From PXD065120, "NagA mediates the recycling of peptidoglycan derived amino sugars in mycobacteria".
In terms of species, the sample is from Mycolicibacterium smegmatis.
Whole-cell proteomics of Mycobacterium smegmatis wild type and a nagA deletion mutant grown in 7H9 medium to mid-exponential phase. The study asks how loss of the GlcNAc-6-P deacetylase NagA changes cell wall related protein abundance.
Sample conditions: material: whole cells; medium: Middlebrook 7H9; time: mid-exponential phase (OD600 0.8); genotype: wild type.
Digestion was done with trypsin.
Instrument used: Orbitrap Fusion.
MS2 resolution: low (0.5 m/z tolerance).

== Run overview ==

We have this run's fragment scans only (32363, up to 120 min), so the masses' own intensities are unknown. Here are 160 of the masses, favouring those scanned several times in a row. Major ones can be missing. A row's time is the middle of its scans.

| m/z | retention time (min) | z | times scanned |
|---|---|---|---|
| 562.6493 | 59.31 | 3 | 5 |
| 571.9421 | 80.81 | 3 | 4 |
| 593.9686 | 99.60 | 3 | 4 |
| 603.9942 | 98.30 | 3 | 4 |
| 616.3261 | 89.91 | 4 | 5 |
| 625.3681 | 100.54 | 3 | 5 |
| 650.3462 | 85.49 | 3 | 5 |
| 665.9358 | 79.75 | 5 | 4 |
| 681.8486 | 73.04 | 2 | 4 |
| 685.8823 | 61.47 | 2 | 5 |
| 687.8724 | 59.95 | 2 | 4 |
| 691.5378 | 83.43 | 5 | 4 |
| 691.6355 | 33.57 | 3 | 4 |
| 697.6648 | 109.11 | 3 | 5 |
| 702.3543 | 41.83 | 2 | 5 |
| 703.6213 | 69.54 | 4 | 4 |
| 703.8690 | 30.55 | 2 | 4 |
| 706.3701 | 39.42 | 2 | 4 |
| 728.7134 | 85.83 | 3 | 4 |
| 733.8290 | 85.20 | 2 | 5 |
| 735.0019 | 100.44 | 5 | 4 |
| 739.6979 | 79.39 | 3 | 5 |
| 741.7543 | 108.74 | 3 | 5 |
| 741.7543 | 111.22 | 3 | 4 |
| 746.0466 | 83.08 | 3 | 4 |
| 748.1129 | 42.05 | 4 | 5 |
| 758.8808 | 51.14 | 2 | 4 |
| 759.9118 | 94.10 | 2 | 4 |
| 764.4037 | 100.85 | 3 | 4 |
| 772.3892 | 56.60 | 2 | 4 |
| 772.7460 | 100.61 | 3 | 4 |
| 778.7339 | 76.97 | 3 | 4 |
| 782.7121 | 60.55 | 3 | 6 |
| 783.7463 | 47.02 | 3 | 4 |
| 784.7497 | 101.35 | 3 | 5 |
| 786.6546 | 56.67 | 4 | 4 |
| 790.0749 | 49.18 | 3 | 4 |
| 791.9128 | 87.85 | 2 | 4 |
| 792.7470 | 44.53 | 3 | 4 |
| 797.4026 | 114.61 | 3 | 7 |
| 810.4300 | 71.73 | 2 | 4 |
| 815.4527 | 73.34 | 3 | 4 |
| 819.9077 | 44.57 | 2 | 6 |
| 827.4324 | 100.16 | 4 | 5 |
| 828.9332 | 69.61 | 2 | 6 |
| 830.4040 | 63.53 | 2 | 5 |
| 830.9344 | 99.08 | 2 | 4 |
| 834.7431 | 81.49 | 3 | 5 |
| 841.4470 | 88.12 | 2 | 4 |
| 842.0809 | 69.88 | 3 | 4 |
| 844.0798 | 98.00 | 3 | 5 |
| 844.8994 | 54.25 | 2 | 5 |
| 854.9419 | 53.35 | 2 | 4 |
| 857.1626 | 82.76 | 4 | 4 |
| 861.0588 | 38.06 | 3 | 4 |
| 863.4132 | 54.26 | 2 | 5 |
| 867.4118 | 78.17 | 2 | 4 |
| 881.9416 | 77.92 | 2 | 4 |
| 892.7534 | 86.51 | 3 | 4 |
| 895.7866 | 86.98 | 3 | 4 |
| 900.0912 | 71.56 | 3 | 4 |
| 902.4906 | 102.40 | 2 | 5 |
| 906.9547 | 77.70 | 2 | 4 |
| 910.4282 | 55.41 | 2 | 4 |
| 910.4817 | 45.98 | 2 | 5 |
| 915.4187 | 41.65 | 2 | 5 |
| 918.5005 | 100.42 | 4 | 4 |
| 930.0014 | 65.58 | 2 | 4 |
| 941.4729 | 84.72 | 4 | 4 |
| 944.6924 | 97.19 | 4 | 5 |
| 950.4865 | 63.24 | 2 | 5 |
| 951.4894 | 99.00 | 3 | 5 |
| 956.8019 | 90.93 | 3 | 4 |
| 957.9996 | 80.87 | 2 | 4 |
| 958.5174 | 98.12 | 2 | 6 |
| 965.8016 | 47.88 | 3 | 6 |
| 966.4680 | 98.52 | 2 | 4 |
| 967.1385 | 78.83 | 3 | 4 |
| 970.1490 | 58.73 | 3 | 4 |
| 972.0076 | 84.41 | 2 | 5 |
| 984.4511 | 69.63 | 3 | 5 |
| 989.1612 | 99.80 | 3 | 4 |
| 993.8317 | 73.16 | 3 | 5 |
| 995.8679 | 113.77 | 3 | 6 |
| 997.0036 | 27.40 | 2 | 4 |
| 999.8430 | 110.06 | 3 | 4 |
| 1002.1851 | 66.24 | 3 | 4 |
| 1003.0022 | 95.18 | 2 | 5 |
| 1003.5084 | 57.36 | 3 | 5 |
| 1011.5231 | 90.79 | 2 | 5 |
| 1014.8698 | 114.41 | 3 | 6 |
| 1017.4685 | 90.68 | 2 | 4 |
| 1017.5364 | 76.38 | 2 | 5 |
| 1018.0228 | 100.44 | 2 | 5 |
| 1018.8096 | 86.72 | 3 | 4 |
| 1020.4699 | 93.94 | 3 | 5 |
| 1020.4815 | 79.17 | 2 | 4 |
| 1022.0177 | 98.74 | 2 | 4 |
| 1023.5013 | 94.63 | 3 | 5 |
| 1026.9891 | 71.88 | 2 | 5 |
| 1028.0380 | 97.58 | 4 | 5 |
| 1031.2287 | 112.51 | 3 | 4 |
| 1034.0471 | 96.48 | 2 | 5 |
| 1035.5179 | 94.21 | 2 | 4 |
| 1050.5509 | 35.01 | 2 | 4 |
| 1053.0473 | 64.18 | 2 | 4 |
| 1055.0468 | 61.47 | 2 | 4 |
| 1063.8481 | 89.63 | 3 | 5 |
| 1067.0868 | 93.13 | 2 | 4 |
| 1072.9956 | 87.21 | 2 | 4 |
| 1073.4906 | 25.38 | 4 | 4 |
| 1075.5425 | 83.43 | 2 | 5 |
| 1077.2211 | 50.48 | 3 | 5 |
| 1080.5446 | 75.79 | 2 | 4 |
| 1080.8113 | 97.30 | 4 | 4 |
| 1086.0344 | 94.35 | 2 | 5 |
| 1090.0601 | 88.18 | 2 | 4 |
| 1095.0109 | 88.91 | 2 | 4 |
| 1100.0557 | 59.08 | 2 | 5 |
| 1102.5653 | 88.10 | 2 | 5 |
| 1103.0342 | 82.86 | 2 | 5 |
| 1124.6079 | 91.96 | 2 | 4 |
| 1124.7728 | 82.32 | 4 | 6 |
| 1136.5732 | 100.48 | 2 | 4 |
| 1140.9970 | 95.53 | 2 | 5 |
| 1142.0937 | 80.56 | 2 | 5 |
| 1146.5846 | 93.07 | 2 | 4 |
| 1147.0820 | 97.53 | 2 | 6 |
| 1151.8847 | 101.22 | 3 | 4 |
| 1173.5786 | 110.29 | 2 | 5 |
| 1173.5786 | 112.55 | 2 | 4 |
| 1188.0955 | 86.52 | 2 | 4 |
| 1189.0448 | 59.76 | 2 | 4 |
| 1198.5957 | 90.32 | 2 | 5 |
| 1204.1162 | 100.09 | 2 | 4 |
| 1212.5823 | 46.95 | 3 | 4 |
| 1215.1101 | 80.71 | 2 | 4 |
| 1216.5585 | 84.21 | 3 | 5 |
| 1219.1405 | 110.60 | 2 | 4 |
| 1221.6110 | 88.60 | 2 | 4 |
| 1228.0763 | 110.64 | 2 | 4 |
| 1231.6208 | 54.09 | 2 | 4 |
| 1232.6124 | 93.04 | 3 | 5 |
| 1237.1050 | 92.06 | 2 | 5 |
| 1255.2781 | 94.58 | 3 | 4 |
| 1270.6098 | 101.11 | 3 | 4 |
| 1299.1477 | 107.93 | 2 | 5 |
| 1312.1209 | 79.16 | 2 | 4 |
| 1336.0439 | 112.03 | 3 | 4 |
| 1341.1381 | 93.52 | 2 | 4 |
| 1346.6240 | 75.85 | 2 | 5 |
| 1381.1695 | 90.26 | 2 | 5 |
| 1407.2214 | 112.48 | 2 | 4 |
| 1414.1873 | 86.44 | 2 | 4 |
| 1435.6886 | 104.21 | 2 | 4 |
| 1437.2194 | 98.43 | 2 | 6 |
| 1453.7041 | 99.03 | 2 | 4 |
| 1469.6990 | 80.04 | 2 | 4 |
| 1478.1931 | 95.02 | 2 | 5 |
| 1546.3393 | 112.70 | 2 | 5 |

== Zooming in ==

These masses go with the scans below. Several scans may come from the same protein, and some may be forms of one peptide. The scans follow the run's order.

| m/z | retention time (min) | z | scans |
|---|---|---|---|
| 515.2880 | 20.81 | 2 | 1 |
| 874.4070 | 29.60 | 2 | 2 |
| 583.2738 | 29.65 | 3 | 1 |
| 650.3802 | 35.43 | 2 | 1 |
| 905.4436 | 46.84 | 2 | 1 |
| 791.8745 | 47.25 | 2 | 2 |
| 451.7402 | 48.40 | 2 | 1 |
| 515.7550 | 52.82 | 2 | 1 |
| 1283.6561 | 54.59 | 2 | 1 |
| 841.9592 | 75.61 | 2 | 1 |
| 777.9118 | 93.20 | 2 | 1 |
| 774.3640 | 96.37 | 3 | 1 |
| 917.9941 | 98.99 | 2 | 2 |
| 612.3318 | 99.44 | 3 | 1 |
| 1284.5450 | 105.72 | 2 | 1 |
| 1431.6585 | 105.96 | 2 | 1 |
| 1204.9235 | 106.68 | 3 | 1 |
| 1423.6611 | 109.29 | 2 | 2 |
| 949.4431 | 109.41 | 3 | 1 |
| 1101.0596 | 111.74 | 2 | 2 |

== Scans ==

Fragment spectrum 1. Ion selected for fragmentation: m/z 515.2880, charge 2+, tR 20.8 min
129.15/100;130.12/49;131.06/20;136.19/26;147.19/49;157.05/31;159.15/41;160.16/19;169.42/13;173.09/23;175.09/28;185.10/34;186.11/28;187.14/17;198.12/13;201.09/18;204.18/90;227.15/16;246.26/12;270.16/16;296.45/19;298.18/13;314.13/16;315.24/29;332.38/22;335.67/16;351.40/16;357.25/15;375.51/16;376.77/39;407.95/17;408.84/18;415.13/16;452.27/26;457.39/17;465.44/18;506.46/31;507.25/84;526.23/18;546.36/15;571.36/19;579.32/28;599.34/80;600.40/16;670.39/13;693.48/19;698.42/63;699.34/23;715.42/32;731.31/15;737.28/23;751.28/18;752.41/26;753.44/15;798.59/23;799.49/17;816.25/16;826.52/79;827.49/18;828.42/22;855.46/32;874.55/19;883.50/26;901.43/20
Assignments:
mz,ion
129.15,y1-H2O
147.19,y1
173.09,a2
201.09,b2
204.18,y2
315.24,y3-NH3
357.25,b3
452.27,b4-H2O
506.46,prec-H2O 2+
571.36,a5
599.34,b5
600.40,b5 13C
698.42,b6
699.34,b6 13C
826.52,b7
827.49,b7 13C
883.50,b8
Proposed peptides:
  AERLEVQGK (0.99)
From: Energy-dependent translational throttle protein EttA (ettA, I7FI28)

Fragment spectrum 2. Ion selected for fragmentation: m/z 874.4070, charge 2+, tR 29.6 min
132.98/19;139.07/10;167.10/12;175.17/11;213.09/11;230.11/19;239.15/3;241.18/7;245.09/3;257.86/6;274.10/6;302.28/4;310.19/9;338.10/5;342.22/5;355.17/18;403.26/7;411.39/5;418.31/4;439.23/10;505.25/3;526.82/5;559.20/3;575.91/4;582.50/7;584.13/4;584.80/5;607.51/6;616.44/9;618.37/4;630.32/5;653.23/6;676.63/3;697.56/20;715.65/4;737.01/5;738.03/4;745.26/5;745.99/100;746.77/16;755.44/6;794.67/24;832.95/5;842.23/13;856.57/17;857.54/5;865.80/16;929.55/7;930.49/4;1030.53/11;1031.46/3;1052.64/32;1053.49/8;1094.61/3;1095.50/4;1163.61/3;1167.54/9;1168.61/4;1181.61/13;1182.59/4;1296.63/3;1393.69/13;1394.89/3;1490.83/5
Assignments:
mz,ion
132.98,a1
175.17,y1
230.11,a2
355.17,b3
418.31,y4
505.25,y5
526.82,y10 2+
618.37,y6
697.56,y13 2+
745.99,y14 2+
755.44,y7
794.67,y15 2+
856.57,y8
857.54,y8 13C
1052.64,y10
1053.49,y10 13C
1163.61,y11-H2O
1181.61,y11
1182.59,y11 13C
1296.63,y12
1393.69,y13
1394.89,y13 13C
1490.83,y14
Proposed peptides:
  C[+57.0215]PPPDEPVTHLSGGER (0.99)
From: Energy-dependent translational throttle protein EttA (ettA, I7FI28)

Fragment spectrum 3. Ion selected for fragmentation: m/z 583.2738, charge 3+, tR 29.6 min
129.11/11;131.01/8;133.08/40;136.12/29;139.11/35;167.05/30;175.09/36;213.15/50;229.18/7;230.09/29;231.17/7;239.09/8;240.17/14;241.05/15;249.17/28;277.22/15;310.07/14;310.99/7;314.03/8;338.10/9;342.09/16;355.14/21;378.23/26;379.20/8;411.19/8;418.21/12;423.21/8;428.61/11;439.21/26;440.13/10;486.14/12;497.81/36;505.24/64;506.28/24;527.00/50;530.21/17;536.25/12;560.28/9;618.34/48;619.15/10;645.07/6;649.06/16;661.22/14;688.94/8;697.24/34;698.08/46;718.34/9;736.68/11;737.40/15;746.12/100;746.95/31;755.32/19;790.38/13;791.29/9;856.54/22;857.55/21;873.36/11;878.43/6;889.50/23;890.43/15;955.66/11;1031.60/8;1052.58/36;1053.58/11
The same neutral mass as scan 2, in a different charge state and at about the same time. The peaks in common include scan 2's y5, y6, y7, y8, y10, y10 2+, y13 2+ and y14 2+.
Assignments:
mz,ion
133.08,a1
175.09,y1
230.09,a2
240.17,b2-H2O
355.14,b3
378.23,y7 2+
418.21,y4
428.61,y8 2+
505.24,y5
506.28,y5 13C
527.00,y10 2+
530.21,y15 3+
618.34,y6
619.15,y6 13C
649.06,y12 2+
697.24,y13 2+
746.12,y14 2+
755.32,y7
856.54,y8
1052.58,y10
1053.58,y10 13C
Proposed peptides:
  C[+57.0215]PPPDEPVTHLSGGER (0.99)
From: Energy-dependent translational throttle protein EttA (ettA, I7FI28)

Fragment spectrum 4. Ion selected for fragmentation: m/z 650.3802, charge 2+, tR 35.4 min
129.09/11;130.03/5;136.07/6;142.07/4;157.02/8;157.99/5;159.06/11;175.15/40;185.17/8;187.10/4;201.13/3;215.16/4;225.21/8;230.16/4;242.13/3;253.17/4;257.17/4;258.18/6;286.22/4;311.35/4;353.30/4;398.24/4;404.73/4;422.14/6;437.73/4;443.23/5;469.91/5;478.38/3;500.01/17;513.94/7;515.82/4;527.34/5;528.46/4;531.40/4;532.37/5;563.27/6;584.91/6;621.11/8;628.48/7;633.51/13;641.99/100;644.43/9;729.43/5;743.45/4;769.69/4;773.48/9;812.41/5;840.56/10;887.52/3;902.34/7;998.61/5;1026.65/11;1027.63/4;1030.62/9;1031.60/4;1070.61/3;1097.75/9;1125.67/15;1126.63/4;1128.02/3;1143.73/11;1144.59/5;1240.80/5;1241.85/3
Assignments:
mz,ion
129.09,a1
159.06,immonium W
175.15,y1
253.17,b2-NH3
257.17,y2-NH3
398.24,b3
515.82,y8 2+
527.34,b4
531.40,y4
644.43,y5
773.48,y6
840.56,b7
998.61,a8
1026.65,b8
1027.63,b8 13C
1030.62,y8
1031.60,y8 13C
1097.75,a9
1125.67,b9
1143.73,y9
1144.59,y9 13C
Proposed peptides:
  RLKEELAWVR (0.99)
From: Energy-dependent translational throttle protein EttA (ettA, I7FI28)

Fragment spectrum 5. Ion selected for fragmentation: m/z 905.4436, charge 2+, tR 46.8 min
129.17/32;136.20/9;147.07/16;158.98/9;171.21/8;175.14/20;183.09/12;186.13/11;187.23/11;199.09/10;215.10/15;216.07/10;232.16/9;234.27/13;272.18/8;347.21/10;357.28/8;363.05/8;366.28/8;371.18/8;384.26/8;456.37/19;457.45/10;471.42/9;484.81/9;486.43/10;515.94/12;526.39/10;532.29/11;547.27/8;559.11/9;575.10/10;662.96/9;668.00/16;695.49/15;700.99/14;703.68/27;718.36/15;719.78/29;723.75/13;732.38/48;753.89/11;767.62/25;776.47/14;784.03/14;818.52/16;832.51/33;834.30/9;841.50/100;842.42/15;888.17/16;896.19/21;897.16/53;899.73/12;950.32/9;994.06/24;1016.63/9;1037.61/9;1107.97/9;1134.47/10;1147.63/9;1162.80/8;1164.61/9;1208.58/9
Assignments:
mz,ion
129.17,y1-H2O
136.20,immonium Y
147.07,y1
347.21,y3
456.37,b4
547.27,y5
732.38,b12 2+
832.51,b14 2+
1164.61,b9
Proposed peptides:
  ARLDRYEEMVAEAEK (0.99)
From: Energy-dependent translational throttle protein EttA (ettA, I7FI28)

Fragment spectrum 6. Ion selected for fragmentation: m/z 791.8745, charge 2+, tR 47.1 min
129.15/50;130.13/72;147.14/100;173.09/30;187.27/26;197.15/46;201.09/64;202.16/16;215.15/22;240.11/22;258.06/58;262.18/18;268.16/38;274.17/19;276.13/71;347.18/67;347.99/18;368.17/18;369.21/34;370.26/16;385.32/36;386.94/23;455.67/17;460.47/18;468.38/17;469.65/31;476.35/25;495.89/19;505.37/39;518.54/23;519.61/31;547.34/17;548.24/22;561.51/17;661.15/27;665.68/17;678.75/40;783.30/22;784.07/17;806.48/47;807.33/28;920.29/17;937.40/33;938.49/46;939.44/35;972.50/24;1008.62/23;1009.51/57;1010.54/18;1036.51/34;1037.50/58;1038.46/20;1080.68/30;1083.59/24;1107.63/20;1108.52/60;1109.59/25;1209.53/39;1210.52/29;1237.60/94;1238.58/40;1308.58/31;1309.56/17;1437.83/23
Compared with scan 5, this peptide measures about 227.14 Da lighter. The peaks in common include that scan's y1, y3 and y5. Shifted by that mass: that scan's b9 to 937.40 (b7 here).
Assignments:
mz,ion
129.15,y1-H2O
147.14,y1
201.09,a2
276.13,y2
347.18,y3
368.17,b3-NH3
385.32,b3
476.35,y4
518.54,y9 2+
547.34,y5
548.24,b4
806.48,b6
807.33,b6 13C
937.40,b7
1036.51,b8
1107.63,b9
Proposed peptides:
  LDRYEEMVAEAEK (0.99)
From: Energy-dependent translational throttle protein EttA (ettA, I7FI28)

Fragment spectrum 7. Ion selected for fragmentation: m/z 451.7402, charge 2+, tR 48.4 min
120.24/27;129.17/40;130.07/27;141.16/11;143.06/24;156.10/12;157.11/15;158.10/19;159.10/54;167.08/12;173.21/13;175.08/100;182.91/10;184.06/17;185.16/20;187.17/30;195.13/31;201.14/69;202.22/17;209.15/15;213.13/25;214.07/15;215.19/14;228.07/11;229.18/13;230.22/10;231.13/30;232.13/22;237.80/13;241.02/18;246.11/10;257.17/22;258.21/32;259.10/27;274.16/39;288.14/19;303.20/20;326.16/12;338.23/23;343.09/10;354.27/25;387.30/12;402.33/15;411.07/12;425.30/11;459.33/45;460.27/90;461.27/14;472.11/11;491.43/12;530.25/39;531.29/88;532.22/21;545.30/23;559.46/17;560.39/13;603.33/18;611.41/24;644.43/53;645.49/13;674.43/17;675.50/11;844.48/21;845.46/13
Relative to scan 4, the neutral mass is about 397.28 Da lighter. Recurring here: scan 4's y1, y4 and y5.
Assignments:
mz,ion
157.11,y1-H2O
158.10,y1-NH3
159.10,immonium W
175.08,y1
231.13,a2
241.02,b2-H2O
257.17,y2-NH3
259.10,b2
274.16,y2
387.30,y6 2+
460.27,y3
461.27,y3 13C
531.29,y4
532.22,y4 13C
644.43,y5
645.49,y5 13C
Proposed peptides:
  EELAWVR (0.99)
From: Energy-dependent translational throttle protein EttA (ettA, I7FI28)

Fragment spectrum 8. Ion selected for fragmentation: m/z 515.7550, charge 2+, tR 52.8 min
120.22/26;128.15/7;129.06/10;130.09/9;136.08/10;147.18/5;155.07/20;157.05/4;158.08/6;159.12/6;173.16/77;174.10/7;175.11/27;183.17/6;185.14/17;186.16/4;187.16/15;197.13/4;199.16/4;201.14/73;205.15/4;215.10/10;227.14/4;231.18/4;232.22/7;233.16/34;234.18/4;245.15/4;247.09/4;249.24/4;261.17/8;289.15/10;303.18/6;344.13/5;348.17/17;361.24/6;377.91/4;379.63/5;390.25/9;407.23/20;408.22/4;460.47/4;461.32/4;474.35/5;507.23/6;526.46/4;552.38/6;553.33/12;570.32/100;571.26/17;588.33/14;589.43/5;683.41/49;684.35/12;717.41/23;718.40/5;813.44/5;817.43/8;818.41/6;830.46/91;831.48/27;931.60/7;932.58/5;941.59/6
Assignments:
mz,ion
120.22,immonium F
136.08,immonium Y
157.05,y1-H2O
158.08,y1-NH3
173.16,a2
175.11,y1
183.17,b2-H2O
201.14,b2
289.15,y2-NH3
348.17,b3
390.25,y3-NH3
407.23,y3
408.22,y3 13C
461.32,b4
552.38,y4-H2O
553.33,y4-NH3
570.32,y4
571.26,y4 13C
683.41,y5
684.35,y5 13C
813.44,y6-NH3
830.46,y6
831.48,y6 13C
Proposed peptides:
  AEFIYTMR (0.99)
From: Energy-dependent translational throttle protein EttA (ettA, I7FI28)

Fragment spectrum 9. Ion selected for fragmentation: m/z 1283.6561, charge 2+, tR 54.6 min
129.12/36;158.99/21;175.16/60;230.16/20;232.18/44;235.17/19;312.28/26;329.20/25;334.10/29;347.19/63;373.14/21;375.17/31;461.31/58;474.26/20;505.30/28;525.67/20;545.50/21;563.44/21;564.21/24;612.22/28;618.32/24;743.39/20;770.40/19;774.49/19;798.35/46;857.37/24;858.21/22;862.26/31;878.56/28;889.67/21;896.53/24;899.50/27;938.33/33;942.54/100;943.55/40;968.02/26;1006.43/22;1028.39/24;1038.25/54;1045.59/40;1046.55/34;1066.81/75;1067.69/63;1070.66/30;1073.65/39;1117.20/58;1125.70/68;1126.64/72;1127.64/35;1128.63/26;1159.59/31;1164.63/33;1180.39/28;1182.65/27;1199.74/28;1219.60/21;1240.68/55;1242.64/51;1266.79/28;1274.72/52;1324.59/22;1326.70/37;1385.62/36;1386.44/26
Assignments:
mz,ion
175.16,y1
235.17,b2
334.10,b3
474.26,b5-H2O
505.30,y5
618.32,y6
770.40,y15 2+
774.49,y8
798.35,y16 2+
942.54,y10
943.55,y10 13C
1038.25,y20 2+
1070.66,y11
1073.65,y21 2+
1117.20,y22 2+
1125.70,b11
1240.68,b12
1274.72,prec-H2O 2+
1326.70,y13
Proposed peptides:
  AYVSAFGFKGPDQQKPAGVLSGGER (0.99)
From: Energy-dependent translational throttle protein EttA (ettA, I7FI28)

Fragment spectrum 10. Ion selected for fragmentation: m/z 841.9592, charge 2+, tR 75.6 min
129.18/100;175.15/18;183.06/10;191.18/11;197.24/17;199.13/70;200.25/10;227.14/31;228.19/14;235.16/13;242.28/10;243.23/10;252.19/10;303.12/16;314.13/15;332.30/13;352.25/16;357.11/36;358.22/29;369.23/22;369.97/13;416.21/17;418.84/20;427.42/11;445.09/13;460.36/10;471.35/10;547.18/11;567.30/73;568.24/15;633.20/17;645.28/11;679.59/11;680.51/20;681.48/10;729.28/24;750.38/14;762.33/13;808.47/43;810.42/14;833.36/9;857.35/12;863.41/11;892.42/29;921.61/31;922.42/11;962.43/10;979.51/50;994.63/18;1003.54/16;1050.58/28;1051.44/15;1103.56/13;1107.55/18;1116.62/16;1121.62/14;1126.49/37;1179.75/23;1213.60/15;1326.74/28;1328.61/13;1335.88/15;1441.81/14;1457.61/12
Assignments:
mz,ion
175.15,y1
242.28,b2
352.25,y3-NH3
357.11,b3
369.23,y3
567.30,y5
568.24,y5 13C
633.20,b5
680.51,y6
681.48,y6 13C
762.33,b6
808.47,y7
857.35,b7-H2O
921.61,y8
922.42,y8 13C
1003.54,b8
1050.58,y9
1051.44,y9 13C
1116.62,b9
1179.75,y10
1213.60,b10
1326.74,y11
1441.81,y12
Proposed peptides:
  KLDFEEIQIPTPPR (0.99)
From: Energy-dependent translational throttle protein EttA (ettA, I7FI28)

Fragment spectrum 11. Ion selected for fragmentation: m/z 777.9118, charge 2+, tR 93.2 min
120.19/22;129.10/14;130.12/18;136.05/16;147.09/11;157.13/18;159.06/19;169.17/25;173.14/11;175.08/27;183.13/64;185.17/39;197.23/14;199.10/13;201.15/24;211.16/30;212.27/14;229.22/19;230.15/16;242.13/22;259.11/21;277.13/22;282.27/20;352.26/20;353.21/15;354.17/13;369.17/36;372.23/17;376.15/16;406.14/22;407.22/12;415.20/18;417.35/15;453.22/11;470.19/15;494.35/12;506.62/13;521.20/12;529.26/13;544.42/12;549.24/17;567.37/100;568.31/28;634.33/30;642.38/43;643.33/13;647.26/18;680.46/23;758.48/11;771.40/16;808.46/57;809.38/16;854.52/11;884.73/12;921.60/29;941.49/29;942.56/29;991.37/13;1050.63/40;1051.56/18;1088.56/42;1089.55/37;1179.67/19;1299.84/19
Against scan 10, this peptide measures about 128.09 Da lighter. Shared peaks include scan 10's y1, y3, y5, y6, y7, y8, y9 and y10. Moved by the same mass: that scan's b3 to 229.22 (b2 here), b6 to 634.33 (b5 here).
Assignments:
mz,ion
120.19,immonium F
157.13,y1-H2O
175.08,y1
201.15,a2
211.16,b2-H2O
229.22,b2
352.26,y3-NH3
369.17,y3
376.15,b3
470.19,y4
567.37,y5
568.31,y5 13C
634.33,b5
680.46,y6
808.46,y7
809.38,y7 13C
921.60,y8
1050.63,y9
1051.56,y9 13C
1179.67,y10
Proposed peptides:
  LDFEEIQIPTPPR (0.99)
From: Energy-dependent translational throttle protein EttA (ettA, I7FI28)

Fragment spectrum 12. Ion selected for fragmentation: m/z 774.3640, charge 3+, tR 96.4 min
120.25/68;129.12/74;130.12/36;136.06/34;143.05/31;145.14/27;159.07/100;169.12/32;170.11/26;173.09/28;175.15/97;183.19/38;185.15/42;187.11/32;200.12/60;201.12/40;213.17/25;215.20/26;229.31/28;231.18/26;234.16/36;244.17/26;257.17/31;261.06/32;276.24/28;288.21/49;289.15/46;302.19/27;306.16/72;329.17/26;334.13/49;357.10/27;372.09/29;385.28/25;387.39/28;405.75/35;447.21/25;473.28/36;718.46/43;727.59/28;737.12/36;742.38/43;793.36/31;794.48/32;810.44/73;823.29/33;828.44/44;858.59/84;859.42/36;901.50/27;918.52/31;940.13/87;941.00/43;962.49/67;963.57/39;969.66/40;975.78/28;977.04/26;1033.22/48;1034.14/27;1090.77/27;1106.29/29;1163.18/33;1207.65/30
Assignments:
mz,ion
120.25,immonium F
136.06,immonium Y
159.07,immonium W
175.15,y1
306.16,a2
334.13,b2
901.50,y15 2+
1207.65,y10
Proposed peptides:
  WFWFEGNFGAYEENKIQR (0.60)
  something else (0.40)
From: Energy-dependent translational throttle protein EttA (ettA, I7FI28), if the peptide is right

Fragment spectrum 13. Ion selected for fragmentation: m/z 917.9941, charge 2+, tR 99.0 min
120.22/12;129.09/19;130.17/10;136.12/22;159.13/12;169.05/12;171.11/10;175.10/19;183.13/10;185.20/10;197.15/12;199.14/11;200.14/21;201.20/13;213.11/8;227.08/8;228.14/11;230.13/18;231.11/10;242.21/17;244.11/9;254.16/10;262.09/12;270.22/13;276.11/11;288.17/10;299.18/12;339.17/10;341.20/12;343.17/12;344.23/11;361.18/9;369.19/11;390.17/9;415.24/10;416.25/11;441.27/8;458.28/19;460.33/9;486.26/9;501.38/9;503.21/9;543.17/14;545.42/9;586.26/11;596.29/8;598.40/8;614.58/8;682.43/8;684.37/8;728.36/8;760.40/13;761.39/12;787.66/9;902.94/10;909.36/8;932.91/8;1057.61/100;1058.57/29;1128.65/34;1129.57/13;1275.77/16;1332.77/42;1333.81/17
Assignments:
mz,ion
120.22,immonium F
129.09,b2
175.10,y1
276.11,b3 or y2
390.17,b4
486.26,b5-NH3
503.21,b5
760.40,y8 or b8-H2O
1057.61,y11
1128.65,y12
1129.57,y12 13C
1275.77,y13
1332.77,y14
1333.81,y14 13C
Proposed peptides:
  GAFNLGFAPTVVAAATATR (0.99)
From: Isochorismatase hydrolase (MSMEG_4976, A0R239)

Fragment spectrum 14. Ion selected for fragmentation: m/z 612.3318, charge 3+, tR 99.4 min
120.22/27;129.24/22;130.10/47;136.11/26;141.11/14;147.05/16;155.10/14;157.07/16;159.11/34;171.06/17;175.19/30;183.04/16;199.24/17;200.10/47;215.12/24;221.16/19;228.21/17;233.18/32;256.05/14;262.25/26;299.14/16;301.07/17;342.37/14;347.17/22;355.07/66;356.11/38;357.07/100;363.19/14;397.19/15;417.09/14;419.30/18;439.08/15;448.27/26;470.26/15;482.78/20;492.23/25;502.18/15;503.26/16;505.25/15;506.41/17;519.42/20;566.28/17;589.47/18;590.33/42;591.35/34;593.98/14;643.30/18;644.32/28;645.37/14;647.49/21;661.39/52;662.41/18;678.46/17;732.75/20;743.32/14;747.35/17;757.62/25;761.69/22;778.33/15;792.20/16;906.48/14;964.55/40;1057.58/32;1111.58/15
The same neutral mass as scan 13, in a different charge state and at about the same time. Shared peaks include that scan's b2, b5, y1 and y11.
Assignments:
mz,ion
120.22,immonium F
129.24,b2
175.19,y1
347.17,y3
448.27,y4
503.26,b5
519.42,y5
590.33,y6
644.32,y7-NH3
645.37,y7-NH3 13C
661.39,y7
662.41,y7 13C
778.33,b8
1057.58,y11
Proposed peptides:
  GAFNLGFAPTVVAAATATR (0.99)
From: Isochorismatase hydrolase (MSMEG_4976, A0R239)

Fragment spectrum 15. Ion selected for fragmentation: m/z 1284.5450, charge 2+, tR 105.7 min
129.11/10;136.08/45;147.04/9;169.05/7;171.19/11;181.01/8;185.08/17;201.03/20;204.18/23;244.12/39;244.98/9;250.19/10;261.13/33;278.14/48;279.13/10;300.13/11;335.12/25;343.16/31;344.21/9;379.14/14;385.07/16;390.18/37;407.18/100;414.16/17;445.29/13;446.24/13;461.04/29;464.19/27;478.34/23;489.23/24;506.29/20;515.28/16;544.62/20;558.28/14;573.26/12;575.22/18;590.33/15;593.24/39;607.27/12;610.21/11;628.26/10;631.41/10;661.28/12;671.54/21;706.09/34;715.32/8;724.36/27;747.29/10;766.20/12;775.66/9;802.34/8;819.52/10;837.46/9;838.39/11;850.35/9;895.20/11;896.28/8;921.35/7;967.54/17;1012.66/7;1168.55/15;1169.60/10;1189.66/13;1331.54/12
Assignments:
mz,ion
129.11,y1-H2O
147.04,y1
204.18,y2
250.19,a2
261.13,b2-NH3
278.14,b2
335.12,y3
379.14,a3
390.18,b3-NH3
407.18,b3
446.24,y4-H2O
464.19,y4
478.34,a4
489.23,b4-NH3
506.29,b4
593.24,y5
724.36,y6
802.34,b7-NH3
819.52,b7
837.46,y7
1168.55,y10
1169.60,y10 13C
1331.54,y11
Proposed peptides:
  YNEVAELMATDYSDELMEEMGK (0.99)
From: Energy-dependent translational throttle protein EttA (ettA, I7FI28)

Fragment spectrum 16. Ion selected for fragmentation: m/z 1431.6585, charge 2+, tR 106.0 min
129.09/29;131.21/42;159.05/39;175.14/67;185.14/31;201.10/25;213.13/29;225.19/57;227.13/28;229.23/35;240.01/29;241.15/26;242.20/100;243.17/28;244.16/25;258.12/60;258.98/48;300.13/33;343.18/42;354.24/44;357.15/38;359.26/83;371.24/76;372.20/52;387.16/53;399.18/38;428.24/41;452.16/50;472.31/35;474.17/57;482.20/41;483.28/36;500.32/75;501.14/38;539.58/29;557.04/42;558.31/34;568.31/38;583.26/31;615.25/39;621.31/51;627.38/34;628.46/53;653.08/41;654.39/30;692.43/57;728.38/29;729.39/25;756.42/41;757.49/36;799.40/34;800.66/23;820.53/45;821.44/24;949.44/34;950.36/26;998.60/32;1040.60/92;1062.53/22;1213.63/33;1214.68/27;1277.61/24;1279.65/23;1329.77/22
Assignments:
mz,ion
159.05,immonium W
175.14,y1
225.19,b2-NH3
242.20,b2
343.18,a3
354.24,b3-NH3
359.26,y3
371.24,b3
472.31,a4
474.17,y4
500.32,b4
621.31,y5
692.43,y6
728.38,b6
799.40,b7
820.53,y7
821.44,y7 13C
949.44,y8
950.36,y8 13C
1062.53,y9
1277.61,y11
Proposed peptides:
  LQEELDAADAWDIDSQLEQAM[+15.9949]DALR (0.99)
From: Energy-dependent translational throttle protein EttA (ettA, I7FI28)

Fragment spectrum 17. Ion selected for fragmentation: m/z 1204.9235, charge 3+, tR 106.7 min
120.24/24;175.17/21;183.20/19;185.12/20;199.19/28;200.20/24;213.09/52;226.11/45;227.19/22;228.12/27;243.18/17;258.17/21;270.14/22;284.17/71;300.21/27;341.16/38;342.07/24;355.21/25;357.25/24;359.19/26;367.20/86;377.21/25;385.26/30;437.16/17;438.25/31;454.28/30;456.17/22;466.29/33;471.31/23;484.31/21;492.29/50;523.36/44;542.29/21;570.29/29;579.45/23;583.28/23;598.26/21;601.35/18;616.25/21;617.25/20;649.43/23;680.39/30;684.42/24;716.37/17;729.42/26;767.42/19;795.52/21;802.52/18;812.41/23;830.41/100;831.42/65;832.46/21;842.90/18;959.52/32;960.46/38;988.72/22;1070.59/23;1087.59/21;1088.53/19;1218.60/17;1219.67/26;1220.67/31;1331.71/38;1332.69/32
Assignments:
mz,ion
120.24,immonium F
355.21,b4-H2O
359.19,y3-H2O
367.20,y6 2+
377.21,y3
492.29,y4
583.28,b6-H2O
601.35,b6
716.37,y6-NH3
729.42,b7
812.41,y7-H2O
830.41,y7
831.42,y7 13C
959.52,y8
1070.59,y9-NH3
1087.59,y9
1088.53,y9 13C
1218.60,y10
1331.71,y11
1332.69,y11 13C
Proposed peptides:
  IMAGLDQPNNGDAFLAPDATVGILMQEPQLDETK (0.90)
From: Energy-dependent translational throttle protein EttA (ettA, I7FI28)

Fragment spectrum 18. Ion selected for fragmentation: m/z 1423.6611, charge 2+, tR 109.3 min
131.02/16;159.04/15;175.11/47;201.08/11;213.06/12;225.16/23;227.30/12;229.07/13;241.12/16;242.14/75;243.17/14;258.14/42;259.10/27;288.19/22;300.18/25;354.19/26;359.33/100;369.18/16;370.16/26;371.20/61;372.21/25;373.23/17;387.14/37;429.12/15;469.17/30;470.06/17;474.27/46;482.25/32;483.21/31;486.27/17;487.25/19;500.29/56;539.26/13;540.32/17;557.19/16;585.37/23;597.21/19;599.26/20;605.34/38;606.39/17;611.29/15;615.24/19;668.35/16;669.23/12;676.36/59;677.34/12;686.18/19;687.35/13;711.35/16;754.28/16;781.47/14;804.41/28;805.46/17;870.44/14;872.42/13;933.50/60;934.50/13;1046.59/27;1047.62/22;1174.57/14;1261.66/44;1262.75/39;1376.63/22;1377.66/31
Against scan 16, this peptide measures about 15.99 Da lighter. Recurring here: that scan's b2, b3, b4, y1, y3 and y4. Shifted by that mass: that scan's y5 to 605.34, y6 to 676.36, y7 to 804.41, y8 to 933.50, y9 to 1046.59.
Assignments:
mz,ion
159.04,immonium W
175.11,y1
225.16,b2-NH3
242.14,b2
288.19,y2
354.19,b3-NH3
359.33,y3
371.20,b3
474.27,y4
482.25,b4-H2O
500.29,b4
585.37,a5
605.34,y5
606.39,y5 13C
676.36,y6
677.34,y6 13C
711.35,b6-NH3
781.47,b7-H2O
804.41,y7
805.46,y7 13C
870.44,b8
933.50,y8
934.50,y8 13C
1046.59,y9
1047.62,y9 13C
1174.57,y10
1261.66,y11
1262.75,y11 13C
1376.63,y12
Proposed peptides:
  LQEELDAADAWDIDSQLEQAMDALR (0.99)
From: Energy-dependent translational throttle protein EttA (ettA, I7FI28)

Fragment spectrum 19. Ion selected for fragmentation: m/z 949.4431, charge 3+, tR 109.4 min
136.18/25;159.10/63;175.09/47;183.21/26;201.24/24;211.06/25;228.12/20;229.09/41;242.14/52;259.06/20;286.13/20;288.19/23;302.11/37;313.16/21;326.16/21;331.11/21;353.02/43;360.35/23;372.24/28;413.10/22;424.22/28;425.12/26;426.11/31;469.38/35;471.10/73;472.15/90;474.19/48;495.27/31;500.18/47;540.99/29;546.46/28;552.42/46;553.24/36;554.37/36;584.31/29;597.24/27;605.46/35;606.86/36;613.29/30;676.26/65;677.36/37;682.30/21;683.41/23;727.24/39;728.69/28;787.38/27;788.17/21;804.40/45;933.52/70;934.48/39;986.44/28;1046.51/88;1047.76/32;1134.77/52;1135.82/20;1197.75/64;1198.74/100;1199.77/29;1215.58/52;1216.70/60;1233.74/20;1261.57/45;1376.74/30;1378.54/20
The same neutral mass as scan 18, in a different charge state and at about the same time. Shared peaks include that scan's y4, y5, y6, y7, y8, y9, y11 and y12.
Assignments:
mz,ion
159.10,immonium W
175.09,y1
242.14,b2
288.19,y2
474.19,y4
500.18,b4
605.46,y5
613.29,b5
676.26,y6
677.36,y6 13C
787.38,y7-NH3
804.40,y7
933.52,y8
934.48,y8 13C
1046.51,y9
1261.57,y11
1376.74,y12
Proposed peptides:
  LQEELDAADAWDIDSQLEQAMDALR (0.99)
From: Energy-dependent translational throttle protein EttA (ettA, I7FI28)

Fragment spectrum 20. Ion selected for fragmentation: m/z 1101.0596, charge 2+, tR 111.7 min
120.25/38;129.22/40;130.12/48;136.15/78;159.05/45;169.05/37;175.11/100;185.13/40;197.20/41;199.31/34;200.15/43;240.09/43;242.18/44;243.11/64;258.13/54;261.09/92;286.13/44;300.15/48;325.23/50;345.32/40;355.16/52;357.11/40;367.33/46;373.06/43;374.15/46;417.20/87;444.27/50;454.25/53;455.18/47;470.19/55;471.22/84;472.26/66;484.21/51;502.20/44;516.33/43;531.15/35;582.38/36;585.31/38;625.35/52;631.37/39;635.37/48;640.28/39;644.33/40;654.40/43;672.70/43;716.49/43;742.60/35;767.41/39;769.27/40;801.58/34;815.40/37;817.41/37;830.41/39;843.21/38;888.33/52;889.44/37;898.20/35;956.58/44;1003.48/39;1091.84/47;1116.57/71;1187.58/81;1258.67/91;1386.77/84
Assignments:
mz,ion
175.11,y1
417.20,b4
516.33,y4
815.40,b8
817.41,y7
888.33,y8
889.44,y8 13C
1003.48,y9
1091.84,prec-H2O 2+
1116.57,y10
1187.58,y11
1258.67,y12
1386.77,y13
Proposed peptides:
  GVMELEGVQAALDATAELLDR (0.99)
From: Isochorismatase hydrolase (MSMEG_4976, A0R239)

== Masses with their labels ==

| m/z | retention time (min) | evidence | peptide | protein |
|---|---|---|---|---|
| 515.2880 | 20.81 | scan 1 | AERLEVQGK | ettA |
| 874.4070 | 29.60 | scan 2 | C[+57.0215]PPPDEPVTHLSGGER | ettA |
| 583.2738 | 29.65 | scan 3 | C[+57.0215]PPPDEPVTHLSGGER | ettA |
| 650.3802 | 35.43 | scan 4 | RLKEELAWVR | ettA |
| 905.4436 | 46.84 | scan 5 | ARLDRYEEMVAEAEK | ettA |
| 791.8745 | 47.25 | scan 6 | LDRYEEMVAEAEK | ettA |
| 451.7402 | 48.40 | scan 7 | EELAWVR | ettA |
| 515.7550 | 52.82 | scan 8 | AEFIYTMR | ettA |
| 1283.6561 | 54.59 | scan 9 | AYVSAFGFKGPDQQKPAGVLSGGER | ettA |
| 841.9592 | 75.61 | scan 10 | KLDFEEIQIPTPPR | ettA |
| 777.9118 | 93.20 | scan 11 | LDFEEIQIPTPPR | ettA |
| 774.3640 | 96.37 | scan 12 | WFWFEGNFGAYEENKIQR (uncertain) | ettA, if the peptide is right |
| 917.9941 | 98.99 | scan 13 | GAFNLGFAPTVVAAATATR | Isochorismatase hydrolase (A0R239) |
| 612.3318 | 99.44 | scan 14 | GAFNLGFAPTVVAAATATR | Isochorismatase hydrolase (A0R239) |
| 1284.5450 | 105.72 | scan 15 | YNEVAELMATDYSDELMEEMGK | ettA |
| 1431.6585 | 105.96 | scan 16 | LQEELDAADAWDIDSQLEQAM[+15.9949]DALR | ettA |
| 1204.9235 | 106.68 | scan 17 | IMAGLDQPNNGDAFLAPDATVGILMQEPQLDETK | ettA |
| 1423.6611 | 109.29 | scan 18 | LQEELDAADAWDIDSQLEQAMDALR | ettA |
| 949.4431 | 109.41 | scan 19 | LQEELDAADAWDIDSQLEQAMDALR | ettA |
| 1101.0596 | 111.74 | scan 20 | GVMELEGVQAALDATAELLDR | Isochorismatase hydrolase (A0R239) |

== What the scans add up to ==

- Scans 1, 2, 3, 4, 5, 6, 7, 8, 9, 10, 11, 15, 16, 17, 18 and 19: 13 peptides of Energy-dependent translational throttle protein EttA (ettA, I7FI28). These scans cover residues 2-9, 50-83, 102-164, 248-256, 264-273, 285-299, 302-315 and 423-447 of its 557 residues. Scan 12 may belong here too.
- Scans 13, 14 and 20: 2 peptides of Isochorismatase hydrolase (MSMEG_4976, A0R239). These scans cover residues 36-56 and 141-159 of its 198 residues.